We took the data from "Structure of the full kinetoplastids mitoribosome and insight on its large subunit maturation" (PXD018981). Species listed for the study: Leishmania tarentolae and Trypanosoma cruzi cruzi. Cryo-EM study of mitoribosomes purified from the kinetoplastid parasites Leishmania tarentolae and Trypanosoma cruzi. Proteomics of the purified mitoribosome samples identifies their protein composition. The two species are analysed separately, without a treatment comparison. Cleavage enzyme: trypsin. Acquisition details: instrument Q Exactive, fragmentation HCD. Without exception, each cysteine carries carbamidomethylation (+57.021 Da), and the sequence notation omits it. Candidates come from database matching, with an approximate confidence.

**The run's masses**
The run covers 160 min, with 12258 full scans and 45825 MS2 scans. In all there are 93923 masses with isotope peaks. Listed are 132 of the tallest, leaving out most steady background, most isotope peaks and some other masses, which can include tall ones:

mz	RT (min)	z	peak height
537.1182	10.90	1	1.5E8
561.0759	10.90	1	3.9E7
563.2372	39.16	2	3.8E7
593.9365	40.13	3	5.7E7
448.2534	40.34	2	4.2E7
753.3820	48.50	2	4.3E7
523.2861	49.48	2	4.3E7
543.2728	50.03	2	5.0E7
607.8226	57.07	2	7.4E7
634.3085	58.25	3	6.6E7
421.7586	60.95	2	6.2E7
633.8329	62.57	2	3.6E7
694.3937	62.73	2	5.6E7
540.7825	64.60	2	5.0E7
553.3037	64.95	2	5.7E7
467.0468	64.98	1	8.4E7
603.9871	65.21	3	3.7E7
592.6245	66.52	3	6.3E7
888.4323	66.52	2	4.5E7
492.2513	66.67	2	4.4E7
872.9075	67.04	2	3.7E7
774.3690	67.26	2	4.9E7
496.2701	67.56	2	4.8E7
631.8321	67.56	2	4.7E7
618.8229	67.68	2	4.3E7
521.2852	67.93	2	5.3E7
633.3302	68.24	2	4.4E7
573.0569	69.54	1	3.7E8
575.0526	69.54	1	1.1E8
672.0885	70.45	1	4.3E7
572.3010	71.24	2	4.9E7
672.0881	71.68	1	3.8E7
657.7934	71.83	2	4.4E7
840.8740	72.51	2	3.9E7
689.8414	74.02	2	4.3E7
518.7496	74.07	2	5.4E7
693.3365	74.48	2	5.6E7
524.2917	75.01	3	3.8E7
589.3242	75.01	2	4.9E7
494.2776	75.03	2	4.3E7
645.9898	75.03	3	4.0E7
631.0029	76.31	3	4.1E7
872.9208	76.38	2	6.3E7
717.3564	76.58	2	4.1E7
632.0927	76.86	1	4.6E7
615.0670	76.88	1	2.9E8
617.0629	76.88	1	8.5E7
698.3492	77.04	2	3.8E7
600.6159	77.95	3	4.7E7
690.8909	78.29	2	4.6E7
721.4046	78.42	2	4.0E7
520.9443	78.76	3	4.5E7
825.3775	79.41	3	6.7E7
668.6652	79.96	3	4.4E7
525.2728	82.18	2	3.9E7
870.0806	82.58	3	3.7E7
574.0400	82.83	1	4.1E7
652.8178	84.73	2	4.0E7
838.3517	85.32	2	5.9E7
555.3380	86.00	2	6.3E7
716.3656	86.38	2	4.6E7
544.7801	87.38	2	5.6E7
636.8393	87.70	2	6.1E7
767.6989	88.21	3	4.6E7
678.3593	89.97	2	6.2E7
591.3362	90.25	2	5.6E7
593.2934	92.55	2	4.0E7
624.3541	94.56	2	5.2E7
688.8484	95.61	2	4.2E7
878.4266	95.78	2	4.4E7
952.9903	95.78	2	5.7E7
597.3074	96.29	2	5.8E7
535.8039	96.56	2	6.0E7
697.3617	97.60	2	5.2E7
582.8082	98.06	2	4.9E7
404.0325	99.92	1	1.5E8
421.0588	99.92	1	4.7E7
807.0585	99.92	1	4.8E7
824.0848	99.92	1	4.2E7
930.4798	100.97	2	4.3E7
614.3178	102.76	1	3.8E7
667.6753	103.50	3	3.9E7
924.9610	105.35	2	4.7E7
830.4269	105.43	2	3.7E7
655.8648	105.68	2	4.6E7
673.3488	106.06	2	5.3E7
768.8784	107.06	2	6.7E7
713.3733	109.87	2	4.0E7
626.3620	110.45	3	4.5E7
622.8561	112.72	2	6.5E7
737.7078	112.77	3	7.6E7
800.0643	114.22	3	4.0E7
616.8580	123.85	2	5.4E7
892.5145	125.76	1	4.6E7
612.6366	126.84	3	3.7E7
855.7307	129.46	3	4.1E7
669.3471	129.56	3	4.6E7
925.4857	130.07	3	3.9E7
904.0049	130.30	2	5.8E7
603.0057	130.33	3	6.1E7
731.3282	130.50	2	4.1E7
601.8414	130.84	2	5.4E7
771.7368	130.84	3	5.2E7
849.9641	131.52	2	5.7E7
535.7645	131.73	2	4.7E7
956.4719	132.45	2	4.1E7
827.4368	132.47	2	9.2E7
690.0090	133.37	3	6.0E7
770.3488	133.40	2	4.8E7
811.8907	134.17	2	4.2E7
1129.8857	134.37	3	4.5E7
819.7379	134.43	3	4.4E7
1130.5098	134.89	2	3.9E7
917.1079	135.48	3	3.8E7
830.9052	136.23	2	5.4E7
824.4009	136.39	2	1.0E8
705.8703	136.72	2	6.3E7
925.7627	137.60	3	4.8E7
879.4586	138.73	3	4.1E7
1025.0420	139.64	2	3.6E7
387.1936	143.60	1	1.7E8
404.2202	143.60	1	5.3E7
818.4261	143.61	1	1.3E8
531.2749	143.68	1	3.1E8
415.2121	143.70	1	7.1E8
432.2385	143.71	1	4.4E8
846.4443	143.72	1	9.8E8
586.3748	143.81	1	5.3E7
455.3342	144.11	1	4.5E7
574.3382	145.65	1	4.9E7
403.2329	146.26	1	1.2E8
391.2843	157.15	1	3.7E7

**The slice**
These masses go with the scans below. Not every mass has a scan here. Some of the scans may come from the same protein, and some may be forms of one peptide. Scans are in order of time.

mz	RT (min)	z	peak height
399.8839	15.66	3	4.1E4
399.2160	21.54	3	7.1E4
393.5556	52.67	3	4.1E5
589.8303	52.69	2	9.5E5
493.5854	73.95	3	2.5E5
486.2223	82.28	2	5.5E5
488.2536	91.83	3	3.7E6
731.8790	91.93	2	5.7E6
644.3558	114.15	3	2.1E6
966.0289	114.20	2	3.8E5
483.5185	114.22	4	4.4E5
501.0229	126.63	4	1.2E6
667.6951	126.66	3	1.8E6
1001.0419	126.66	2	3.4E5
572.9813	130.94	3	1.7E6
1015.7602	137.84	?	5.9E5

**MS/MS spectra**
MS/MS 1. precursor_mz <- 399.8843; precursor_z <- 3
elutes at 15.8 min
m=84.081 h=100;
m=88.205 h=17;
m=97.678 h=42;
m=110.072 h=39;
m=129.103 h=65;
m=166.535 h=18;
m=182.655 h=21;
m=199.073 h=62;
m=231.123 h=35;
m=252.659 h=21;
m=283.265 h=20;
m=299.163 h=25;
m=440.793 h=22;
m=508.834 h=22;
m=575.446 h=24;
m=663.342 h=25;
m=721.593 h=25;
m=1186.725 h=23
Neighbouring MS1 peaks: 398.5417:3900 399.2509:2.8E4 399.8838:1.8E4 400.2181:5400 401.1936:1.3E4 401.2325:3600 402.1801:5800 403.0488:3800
Ions assigned: [(84.081, "Imm-K-NH3"), (110.072, "Imm-H"), (129.103, "y1-H2O+"), (663.342, "y5+")]
Matches:
* KHPATWDKSK (prob. 0.60)
* anything else (prob. 0.40)
Protein: Chromosome passenger complex (CPC) protein INCENP N terminal (LtaPh_3539500, A0A640KUY9), if the peptide is right

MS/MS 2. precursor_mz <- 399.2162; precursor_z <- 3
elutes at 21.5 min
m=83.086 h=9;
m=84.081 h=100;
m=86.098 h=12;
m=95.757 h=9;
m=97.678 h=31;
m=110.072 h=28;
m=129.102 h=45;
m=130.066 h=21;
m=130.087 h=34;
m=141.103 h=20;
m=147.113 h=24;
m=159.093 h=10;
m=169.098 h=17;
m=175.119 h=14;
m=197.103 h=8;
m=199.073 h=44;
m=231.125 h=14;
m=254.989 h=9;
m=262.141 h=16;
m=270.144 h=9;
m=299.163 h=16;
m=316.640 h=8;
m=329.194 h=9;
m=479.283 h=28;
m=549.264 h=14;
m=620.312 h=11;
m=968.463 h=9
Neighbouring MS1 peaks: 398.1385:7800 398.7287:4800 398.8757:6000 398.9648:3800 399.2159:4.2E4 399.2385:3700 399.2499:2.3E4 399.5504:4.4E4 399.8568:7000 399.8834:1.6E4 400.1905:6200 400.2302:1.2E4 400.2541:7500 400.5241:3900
Ions assigned: [(84.081, "Imm-K-NH3"), (110.072, "Imm-H"), (129.102, "y1-H2O+"), (130.087, "y1-NH3+"), (147.113, "y1+"), (159.093, "Imm-W"), (197.103, "b2-NH3+"), (262.141, "y2+"), (270.144, "int(PAT)"), (479.283, "b4+"), (549.264, "y4+"), (620.312, "y5+")]
Matches:
* GRKHPATWDK (prob. 0.98)
Protein: Chromosome passenger complex (CPC) protein INCENP N terminal (LtaPh_3539500, A0A640KUY9)

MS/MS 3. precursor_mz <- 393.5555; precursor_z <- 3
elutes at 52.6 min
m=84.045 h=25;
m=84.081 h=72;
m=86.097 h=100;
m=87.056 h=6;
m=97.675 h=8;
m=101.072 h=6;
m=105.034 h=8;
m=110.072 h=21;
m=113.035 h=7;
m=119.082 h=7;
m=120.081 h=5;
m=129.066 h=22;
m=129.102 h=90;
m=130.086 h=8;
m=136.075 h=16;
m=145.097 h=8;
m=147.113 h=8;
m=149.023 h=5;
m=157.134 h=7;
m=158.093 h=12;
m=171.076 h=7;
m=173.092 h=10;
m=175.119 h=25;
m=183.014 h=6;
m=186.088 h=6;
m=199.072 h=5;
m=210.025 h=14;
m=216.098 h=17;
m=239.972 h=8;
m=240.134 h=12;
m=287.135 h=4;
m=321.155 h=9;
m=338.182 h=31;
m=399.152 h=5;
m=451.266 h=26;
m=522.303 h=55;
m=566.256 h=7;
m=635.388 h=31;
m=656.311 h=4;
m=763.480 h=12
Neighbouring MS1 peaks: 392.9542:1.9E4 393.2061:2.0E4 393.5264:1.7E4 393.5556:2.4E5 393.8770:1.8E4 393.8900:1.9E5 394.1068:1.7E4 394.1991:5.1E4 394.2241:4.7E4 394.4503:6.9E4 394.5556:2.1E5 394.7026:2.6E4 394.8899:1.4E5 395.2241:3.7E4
Ions assigned: [(84.045, "Imm-E-H2O"), (84.081, "Imm-K-NH3"), (86.097, "Imm-L/I"), (87.056, "Imm-N"), (136.075, "Imm-Y"), (158.093, "y1-NH3+"), (175.119, "y1+"), (186.088, "int(NA)"), (199.072, "b2-NH3+"), (216.098, "b2+"), (287.135, "b3+"), (321.155, "y2-NH3+"), (338.182, "y2+"), (399.152, "b4-NH3+"), (451.266, "y3+"), (522.303, "y4+"), (635.388, "y5+"), (763.480, "y6+")]
Matches:
* TNAEKIAIYR (prob. 0.99)
Protein: Chromosome passenger complex (CPC) protein INCENP N terminal (LtaPh_3539500, A0A640KUY9)

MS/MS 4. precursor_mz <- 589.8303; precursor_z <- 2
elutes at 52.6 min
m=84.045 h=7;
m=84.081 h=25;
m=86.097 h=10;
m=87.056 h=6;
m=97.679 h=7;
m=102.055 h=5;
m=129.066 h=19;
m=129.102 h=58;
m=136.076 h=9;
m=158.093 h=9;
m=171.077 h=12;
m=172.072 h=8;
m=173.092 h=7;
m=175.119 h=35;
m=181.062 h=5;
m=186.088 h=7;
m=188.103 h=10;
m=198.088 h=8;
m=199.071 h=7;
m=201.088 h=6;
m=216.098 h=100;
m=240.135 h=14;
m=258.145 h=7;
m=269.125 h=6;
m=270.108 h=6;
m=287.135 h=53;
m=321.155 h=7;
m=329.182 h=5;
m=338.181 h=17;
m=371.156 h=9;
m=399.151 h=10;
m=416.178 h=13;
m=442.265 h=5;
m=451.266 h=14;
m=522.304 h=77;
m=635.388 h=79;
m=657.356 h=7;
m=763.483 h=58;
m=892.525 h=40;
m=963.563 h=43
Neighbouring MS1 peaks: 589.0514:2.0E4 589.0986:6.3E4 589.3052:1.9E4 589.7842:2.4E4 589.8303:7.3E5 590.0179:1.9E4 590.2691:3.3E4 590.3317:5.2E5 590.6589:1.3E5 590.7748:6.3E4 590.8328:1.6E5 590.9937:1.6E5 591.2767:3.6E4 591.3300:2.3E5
Same neutral mass as scan 3, in a different charge state and at about the same time. Recurring here: that scan's b2+, b3+, y1+, y2+, y3+, y4+, y5+ and y6+.
Ions assigned: [(84.045, "Imm-E-H2O"), (84.081, "Imm-K-NH3"), (86.097, "Imm-L/I"), (87.056, "Imm-N"), (102.055, "Imm-E"), (136.076, "Imm-Y"), (158.093, "y1-NH3+"), (173.092, "int(AE-CO)"), (175.119, "y1+"), (186.088, "int(NA)"), (188.103, "a2+"), (198.088, "b2-H2O+"), (199.071, "b2-NH3+"), (201.088, "int(AE)"), (216.098, "b2+"), (240.135, "int(EK-H2O)"), (258.145, "int(EK)"), (269.125, "b3-H2O+"), (270.108, "b3-NH3+"), (287.135, "b3+"), (321.155, "y2-NH3+"), (329.182, "b6++"), (338.181, "y2+"), (399.151, "b4-NH3+"), (416.178, "b4+"), (442.265, "int(AEKI)"), (451.266, "y3+"), (522.304, "y4+"), (635.388, "y5+"), (657.356, "b6+"), (763.483, "y6+"), (892.525, "y7+"), (963.563, "y8+")]
Matches:
* TNAEKIAIYR (prob. 0.99)
Protein: Chromosome passenger complex (CPC) protein INCENP N terminal (LtaPh_3539500, A0A640KUY9)

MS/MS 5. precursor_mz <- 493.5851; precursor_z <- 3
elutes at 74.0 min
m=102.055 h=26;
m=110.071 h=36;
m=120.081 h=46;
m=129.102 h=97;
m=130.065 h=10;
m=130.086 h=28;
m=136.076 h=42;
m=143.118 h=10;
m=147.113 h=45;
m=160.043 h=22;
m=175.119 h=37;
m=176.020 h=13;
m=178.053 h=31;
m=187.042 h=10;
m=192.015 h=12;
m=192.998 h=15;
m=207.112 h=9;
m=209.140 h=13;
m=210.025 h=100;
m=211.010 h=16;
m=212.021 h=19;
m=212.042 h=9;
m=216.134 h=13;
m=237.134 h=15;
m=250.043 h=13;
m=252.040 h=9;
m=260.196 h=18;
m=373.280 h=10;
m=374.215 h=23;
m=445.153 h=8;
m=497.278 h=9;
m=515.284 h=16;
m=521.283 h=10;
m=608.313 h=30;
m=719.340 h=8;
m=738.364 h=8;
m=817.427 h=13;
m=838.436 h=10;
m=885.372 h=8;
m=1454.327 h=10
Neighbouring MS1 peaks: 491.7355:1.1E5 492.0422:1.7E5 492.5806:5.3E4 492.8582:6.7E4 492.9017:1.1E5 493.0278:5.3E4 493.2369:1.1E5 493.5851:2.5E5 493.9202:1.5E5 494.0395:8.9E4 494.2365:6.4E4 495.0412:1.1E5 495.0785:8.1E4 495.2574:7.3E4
Ions assigned: [(102.055, "Imm-E"), (129.102, "y1-H2O+"), (130.086, "y1-NH3+"), (147.113, "y1+"), (216.134, "b2+"), (260.196, "y2+"), (373.280, "y3+"), (515.284, "b5+"), (817.427, "y7+")]
Matches:
* SKEGLM(ox)DDDVLLK (prob. 0.99)
Protein: Chromosome passenger complex (CPC) protein INCENP N terminal (LtaPh_3539500, A0A640KUY9)

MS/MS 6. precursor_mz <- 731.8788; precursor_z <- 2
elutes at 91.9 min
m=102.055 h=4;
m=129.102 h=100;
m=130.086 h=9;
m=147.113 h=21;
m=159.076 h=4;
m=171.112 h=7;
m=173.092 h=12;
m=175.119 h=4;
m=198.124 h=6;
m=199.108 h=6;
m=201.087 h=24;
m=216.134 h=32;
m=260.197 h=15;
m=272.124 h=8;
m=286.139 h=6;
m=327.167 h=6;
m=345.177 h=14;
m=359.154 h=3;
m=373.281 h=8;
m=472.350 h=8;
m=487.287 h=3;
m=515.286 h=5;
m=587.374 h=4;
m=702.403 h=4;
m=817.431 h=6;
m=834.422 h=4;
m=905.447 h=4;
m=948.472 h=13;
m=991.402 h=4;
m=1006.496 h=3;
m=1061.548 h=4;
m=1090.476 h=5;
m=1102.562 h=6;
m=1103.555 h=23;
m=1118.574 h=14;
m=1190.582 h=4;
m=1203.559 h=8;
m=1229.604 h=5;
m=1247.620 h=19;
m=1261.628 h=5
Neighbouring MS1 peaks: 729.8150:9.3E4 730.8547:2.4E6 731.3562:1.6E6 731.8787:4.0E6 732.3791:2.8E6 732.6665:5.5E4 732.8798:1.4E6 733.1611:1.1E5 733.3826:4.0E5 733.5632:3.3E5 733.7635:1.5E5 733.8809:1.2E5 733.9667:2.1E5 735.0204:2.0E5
Relative to scan 5, the neutral mass is about 15.99 Da lighter. Shared peaks include scan 5's b2+, b5+, y1+, y2+, y3+ and y7+.
Ions assigned: [(102.055, "Imm-E"), (129.102, "y1-H2O+"), (130.086, "y1-NH3+"), (147.113, "y1+"), (171.112, "int(GL)"), (198.124, "b2-H2O+"), (199.108, "b2-NH3+"), (216.134, "b2+"), (260.197, "y2+"), (327.167, "b3-H2O+"), (345.177, "b3+"), (373.281, "y3+"), (472.350, "y4+"), (487.287, "a5+"), (515.286, "b5+"), (587.374, "y5+"), (702.403, "y6+"), (817.431, "y7+"), (948.472, "y8+"), (991.402, "b9+"), (1061.548, "y9+"), (1090.476, "b10+"), (1118.574, "y10+"), (1203.559, "b11+"), (1229.604, "y11-H2O+"), (1247.620, "y11+")]
Matches:
* SKEGLMDDDVLLK (prob. 0.99)
Protein: Chromosome passenger complex (CPC) protein INCENP N terminal (LtaPh_3539500, A0A640KUY9)

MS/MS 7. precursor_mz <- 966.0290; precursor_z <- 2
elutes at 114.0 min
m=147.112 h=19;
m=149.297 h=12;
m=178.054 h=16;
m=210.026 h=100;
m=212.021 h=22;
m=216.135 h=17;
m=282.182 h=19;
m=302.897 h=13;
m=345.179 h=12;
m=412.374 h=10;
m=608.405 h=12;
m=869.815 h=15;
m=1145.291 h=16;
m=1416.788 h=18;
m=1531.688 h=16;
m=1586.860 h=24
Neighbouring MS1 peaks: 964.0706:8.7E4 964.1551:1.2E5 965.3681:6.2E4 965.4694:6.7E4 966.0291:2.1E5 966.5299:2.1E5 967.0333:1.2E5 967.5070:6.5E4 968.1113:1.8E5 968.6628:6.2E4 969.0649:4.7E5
Against scan 6, this peptide measures about 468.30 Da heavier. Recurring here: scan 6's b2+, b3+ and y1+. Shifted by that mass: that scan's y8+ to 1416.788 (y12+ here), y10+ to 1586.860 (y14+ here).
Ions assigned: [(147.112, "y1+"), (216.135, "b2+"), (345.179, "b3+"), (1416.788, "y12+"), (1586.860, "y14+")]
Matches:
* SKEGLMDDDVLLKQIVK (prob. 0.90)
Protein: Chromosome passenger complex (CPC) protein INCENP N terminal (LtaPh_3539500, A0A640KUY9)

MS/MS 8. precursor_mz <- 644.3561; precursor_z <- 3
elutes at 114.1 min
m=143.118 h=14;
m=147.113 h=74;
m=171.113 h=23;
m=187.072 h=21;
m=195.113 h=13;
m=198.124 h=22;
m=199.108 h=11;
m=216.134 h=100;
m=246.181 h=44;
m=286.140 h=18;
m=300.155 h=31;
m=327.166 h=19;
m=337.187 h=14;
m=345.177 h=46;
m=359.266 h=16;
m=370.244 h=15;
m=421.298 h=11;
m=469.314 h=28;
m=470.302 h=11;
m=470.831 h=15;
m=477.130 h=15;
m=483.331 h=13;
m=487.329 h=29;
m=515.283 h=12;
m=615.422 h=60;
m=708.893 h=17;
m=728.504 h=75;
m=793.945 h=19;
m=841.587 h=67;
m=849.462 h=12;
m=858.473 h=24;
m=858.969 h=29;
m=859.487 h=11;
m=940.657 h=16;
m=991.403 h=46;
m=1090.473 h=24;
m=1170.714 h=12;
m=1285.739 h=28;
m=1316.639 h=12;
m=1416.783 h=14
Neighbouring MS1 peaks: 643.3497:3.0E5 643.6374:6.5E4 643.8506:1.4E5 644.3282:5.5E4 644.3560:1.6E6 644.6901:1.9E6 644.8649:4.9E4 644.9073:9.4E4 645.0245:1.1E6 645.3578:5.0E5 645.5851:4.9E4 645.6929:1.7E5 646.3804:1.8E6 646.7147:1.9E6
Same neutral mass as scan 7, in a different charge state and at about the same time. The peaks in common include that scan's b2+, b3+, y1+ and y12+.
Ions assigned: [(143.118, "int(GL-CO)"), (147.113, "y1+"), (171.113, "int(GL)"), (187.072, "int(EG)"), (198.124, "b2-H2O+"), (199.108, "b2-NH3+"), (216.134, "b2+"), (246.181, "y2+"), (300.155, "int(EGL)"), (327.166, "b3-H2O+"), (345.177, "b3+"), (359.266, "y3+"), (370.244, "int(LKQ)"), (421.298, "y7++"), (469.314, "y4-H2O+"), (470.302, "y4-NH3+"), (470.831, "y8++"), (477.130, "int(MDDD)"), (483.331, "int(LLKQ)"), (487.329, "y4+"), (515.283, "b5+"), (615.422, "y5+"), (708.893, "y12++"), (728.504, "y6+"), (793.945, "y14++"), (841.587, "y7+"), (849.462, "y15-H2O++"), (858.473, "y15++"), (858.969, "y15++ 13C"), (940.657, "y8+"), (991.403, "b9+"), (1090.473, "b10+"), (1170.714, "y10+"), (1285.739, "y11+"), (1316.639, "b12+"), (1416.783, "y12+")]
Matches:
* SKEGLMDDDVLLKQIVK (prob. 0.99)
Protein: Chromosome passenger complex (CPC) protein INCENP N terminal (LtaPh_3539500, A0A640KUY9)

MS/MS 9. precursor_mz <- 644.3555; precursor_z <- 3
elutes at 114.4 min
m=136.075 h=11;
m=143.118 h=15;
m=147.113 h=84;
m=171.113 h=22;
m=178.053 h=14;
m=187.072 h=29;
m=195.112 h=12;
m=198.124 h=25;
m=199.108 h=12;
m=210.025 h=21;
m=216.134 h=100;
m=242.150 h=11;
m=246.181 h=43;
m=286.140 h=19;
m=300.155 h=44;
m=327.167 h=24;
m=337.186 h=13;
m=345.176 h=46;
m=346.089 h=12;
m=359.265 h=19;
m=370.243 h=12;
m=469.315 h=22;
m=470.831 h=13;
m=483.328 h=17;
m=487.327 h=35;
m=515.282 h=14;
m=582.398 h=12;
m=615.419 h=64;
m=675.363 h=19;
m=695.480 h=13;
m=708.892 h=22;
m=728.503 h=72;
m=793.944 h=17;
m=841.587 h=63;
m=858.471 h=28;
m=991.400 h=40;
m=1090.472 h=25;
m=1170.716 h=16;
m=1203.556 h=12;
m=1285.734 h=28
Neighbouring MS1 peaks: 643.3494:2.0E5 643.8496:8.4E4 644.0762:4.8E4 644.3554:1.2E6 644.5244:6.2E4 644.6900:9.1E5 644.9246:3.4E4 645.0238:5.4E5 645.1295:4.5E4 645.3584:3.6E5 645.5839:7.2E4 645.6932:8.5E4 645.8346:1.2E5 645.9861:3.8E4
Same neutral mass as scan 7, in a different charge state and at about the same time. Recurring here: scan 7's b2+, b3+ and y1+.
Ions assigned: [(143.118, "int(GL-CO)"), (147.113, "y1+"), (171.113, "int(GL)"), (187.072, "int(EG)"), (198.124, "b2-H2O+"), (199.108, "b2-NH3+"), (216.134, "b2+"), (242.150, "int(QI)"), (246.181, "y2+"), (300.155, "int(EGL)"), (327.167, "b3-H2O+"), (345.176, "b3+"), (346.089, "int(DDD)"), (359.265, "y3+"), (370.243, "int(LKQ)"), (469.315, "y4-H2O+"), (470.831, "y8++"), (483.328, "int(LLKQ)"), (487.327, "y4+"), (515.282, "b5+"), (615.419, "y5+"), (708.892, "y12++"), (728.503, "y6+"), (793.944, "y14++"), (841.587, "y7+"), (858.471, "y15++"), (991.400, "b9+"), (1090.472, "b10+"), (1170.716, "y10+"), (1203.556, "b11+"), (1285.734, "y11+")]
Matches:
* SKEGLMDDDVLLKQIVK (prob. 0.99)
Protein: Chromosome passenger complex (CPC) protein INCENP N terminal (LtaPh_3539500, A0A640KUY9)

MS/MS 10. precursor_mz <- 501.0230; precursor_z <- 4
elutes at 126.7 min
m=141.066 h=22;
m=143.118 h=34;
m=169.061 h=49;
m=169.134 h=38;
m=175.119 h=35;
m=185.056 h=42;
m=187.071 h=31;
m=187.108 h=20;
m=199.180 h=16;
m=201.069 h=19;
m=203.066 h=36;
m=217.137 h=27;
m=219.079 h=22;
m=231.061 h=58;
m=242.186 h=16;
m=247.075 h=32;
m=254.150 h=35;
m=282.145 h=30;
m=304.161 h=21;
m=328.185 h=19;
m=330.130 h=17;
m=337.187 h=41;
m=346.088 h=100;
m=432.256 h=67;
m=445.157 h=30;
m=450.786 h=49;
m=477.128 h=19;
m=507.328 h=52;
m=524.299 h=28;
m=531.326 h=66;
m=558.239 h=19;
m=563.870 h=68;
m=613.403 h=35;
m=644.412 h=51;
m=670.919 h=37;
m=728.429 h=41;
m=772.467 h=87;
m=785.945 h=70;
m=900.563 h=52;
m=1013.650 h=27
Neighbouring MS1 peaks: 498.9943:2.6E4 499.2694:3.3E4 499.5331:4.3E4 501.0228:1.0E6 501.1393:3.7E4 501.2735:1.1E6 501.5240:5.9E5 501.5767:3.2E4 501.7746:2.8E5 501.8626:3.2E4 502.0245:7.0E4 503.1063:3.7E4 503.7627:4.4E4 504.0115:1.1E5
Ions assigned: [(169.061, "b2-H2O+"), (175.119, "y1+"), (187.071, "b2+"), (203.066, "int(DD-CO)"), (219.079, "int(MD-CO)"), (231.061, "int(DD)"), (242.186, "int(LK)"), (247.075, "int(MD)"), (282.145, "b3-H2O+"), (304.161, "y2+"), (328.185, "int(DVL)"), (330.130, "int(DDV)"), (346.088, "int(DDD)"), (432.256, "y3+"), (445.157, "int(DDDV)"), (450.786, "y7++"), (477.128, "int(MDDD)"), (507.328, "y8++"), (524.299, "y13+++"), (531.326, "y4+"), (563.870, "y9++"), (613.403, "y10++"), (644.412, "y5+"), (670.919, "y11++"), (728.429, "y12++"), (772.467, "y6+"), (785.945, "y13++"), (900.563, "y7+"), (1013.650, "y8+")]
Matches:
* EGLMDDDVLLKQIVKER (prob. 0.99)
Protein: Chromosome passenger complex (CPC) protein INCENP N terminal (LtaPh_3539500, A0A640KUY9)

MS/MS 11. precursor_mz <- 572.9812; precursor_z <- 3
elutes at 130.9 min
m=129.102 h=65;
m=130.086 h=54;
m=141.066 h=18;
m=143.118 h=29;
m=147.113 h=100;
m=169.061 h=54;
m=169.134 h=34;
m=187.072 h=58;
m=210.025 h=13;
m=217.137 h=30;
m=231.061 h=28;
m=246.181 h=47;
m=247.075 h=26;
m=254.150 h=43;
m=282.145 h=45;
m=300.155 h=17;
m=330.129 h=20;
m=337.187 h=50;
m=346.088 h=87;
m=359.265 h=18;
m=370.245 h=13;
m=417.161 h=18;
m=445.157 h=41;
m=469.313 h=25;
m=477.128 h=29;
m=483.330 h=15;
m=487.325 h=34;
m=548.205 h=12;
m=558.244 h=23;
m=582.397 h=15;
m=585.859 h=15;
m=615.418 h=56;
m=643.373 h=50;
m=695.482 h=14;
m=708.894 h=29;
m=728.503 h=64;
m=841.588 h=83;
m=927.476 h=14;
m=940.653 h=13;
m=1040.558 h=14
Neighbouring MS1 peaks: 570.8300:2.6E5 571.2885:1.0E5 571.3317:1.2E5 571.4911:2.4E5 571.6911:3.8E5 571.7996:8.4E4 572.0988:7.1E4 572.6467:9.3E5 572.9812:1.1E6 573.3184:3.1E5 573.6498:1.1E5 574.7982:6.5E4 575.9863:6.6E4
Ions assigned: [(129.102, "y1-H2O+"), (130.086, "y1-NH3+"), (147.113, "y1+"), (169.061, "b2-H2O+"), (187.072, "b2+"), (231.061, "int(DD)"), (246.181, "y2+"), (247.075, "int(MD)"), (282.145, "b3-H2O+"), (300.155, "b3+"), (330.129, "int(DDV)"), (346.088, "int(DDD)"), (359.265, "y3+"), (370.245, "int(LKQ)"), (445.157, "int(DDDV)"), (469.313, "y4-H2O+"), (477.128, "int(MDDD)"), (483.330, "int(LLKQ)"), (487.325, "y4+"), (585.859, "y10++"), (615.418, "y5+"), (643.373, "y11++"), (708.894, "y12++"), (728.503, "y6+"), (841.588, "y7+"), (940.653, "y8+")]
Matches:
* EGLMDDDVLLKQIVK via the M+1 peak (prob. 0.99)
Protein: Chromosome passenger complex (CPC) protein INCENP N terminal (LtaPh_3539500, A0A640KUY9)

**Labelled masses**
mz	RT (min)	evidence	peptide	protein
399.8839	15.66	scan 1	KHPATWDKSK (uncertain)	Chromosome passenger complex (CPC) protein INCENP N terminal (A0A640KUY9), if the peptide is right
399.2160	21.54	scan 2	GRKHPATWDK	Chromosome passenger complex (CPC) protein INCENP N terminal (A0A640KUY9)
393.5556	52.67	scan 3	TNAEKIAIYR	Chromosome passenger complex (CPC) protein INCENP N terminal (A0A640KUY9)
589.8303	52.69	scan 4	TNAEKIAIYR	Chromosome passenger complex (CPC) protein INCENP N terminal (A0A640KUY9)
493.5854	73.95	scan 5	SKEGLM(ox)DDDVLLK	Chromosome passenger complex (CPC) protein INCENP N terminal (A0A640KUY9)
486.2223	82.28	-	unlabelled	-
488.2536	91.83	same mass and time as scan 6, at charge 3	SKEGLMDDDVLLK	Chromosome passenger complex (CPC) protein INCENP N terminal (A0A640KUY9)
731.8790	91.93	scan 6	SKEGLMDDDVLLK	Chromosome passenger complex (CPC) protein INCENP N terminal (A0A640KUY9)
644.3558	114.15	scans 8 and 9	SKEGLMDDDVLLKQIVK	Chromosome passenger complex (CPC) protein INCENP N terminal (A0A640KUY9)
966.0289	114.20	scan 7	SKEGLMDDDVLLKQIVK	Chromosome passenger complex (CPC) protein INCENP N terminal (A0A640KUY9)
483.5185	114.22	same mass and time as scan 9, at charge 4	SKEGLMDDDVLLKQIVK	Chromosome passenger complex (CPC) protein INCENP N terminal (A0A640KUY9)
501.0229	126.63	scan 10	EGLMDDDVLLKQIVKER	Chromosome passenger complex (CPC) protein INCENP N terminal (A0A640KUY9)
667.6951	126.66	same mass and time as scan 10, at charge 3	EGLMDDDVLLKQIVKER	Chromosome passenger complex (CPC) protein INCENP N terminal (A0A640KUY9)
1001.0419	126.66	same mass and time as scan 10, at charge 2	EGLMDDDVLLKQIVKER	Chromosome passenger complex (CPC) protein INCENP N terminal (A0A640KUY9)
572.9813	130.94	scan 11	EGLMDDDVLLKQIVK via the M+1 peak	Chromosome passenger complex (CPC) protein INCENP N terminal (A0A640KUY9)
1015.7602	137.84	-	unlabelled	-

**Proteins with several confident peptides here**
- Scans 2, 3, 4, 5, 6, 7, 8, 9, 10 and 11: 6 peptides of Chromosome passenger complex (CPC) protein INCENP N terminal (LtaPh_3539500, A0A640KUY9). These scans cover residues 119-157 of its 604 residues. Scan 1 may belong here too.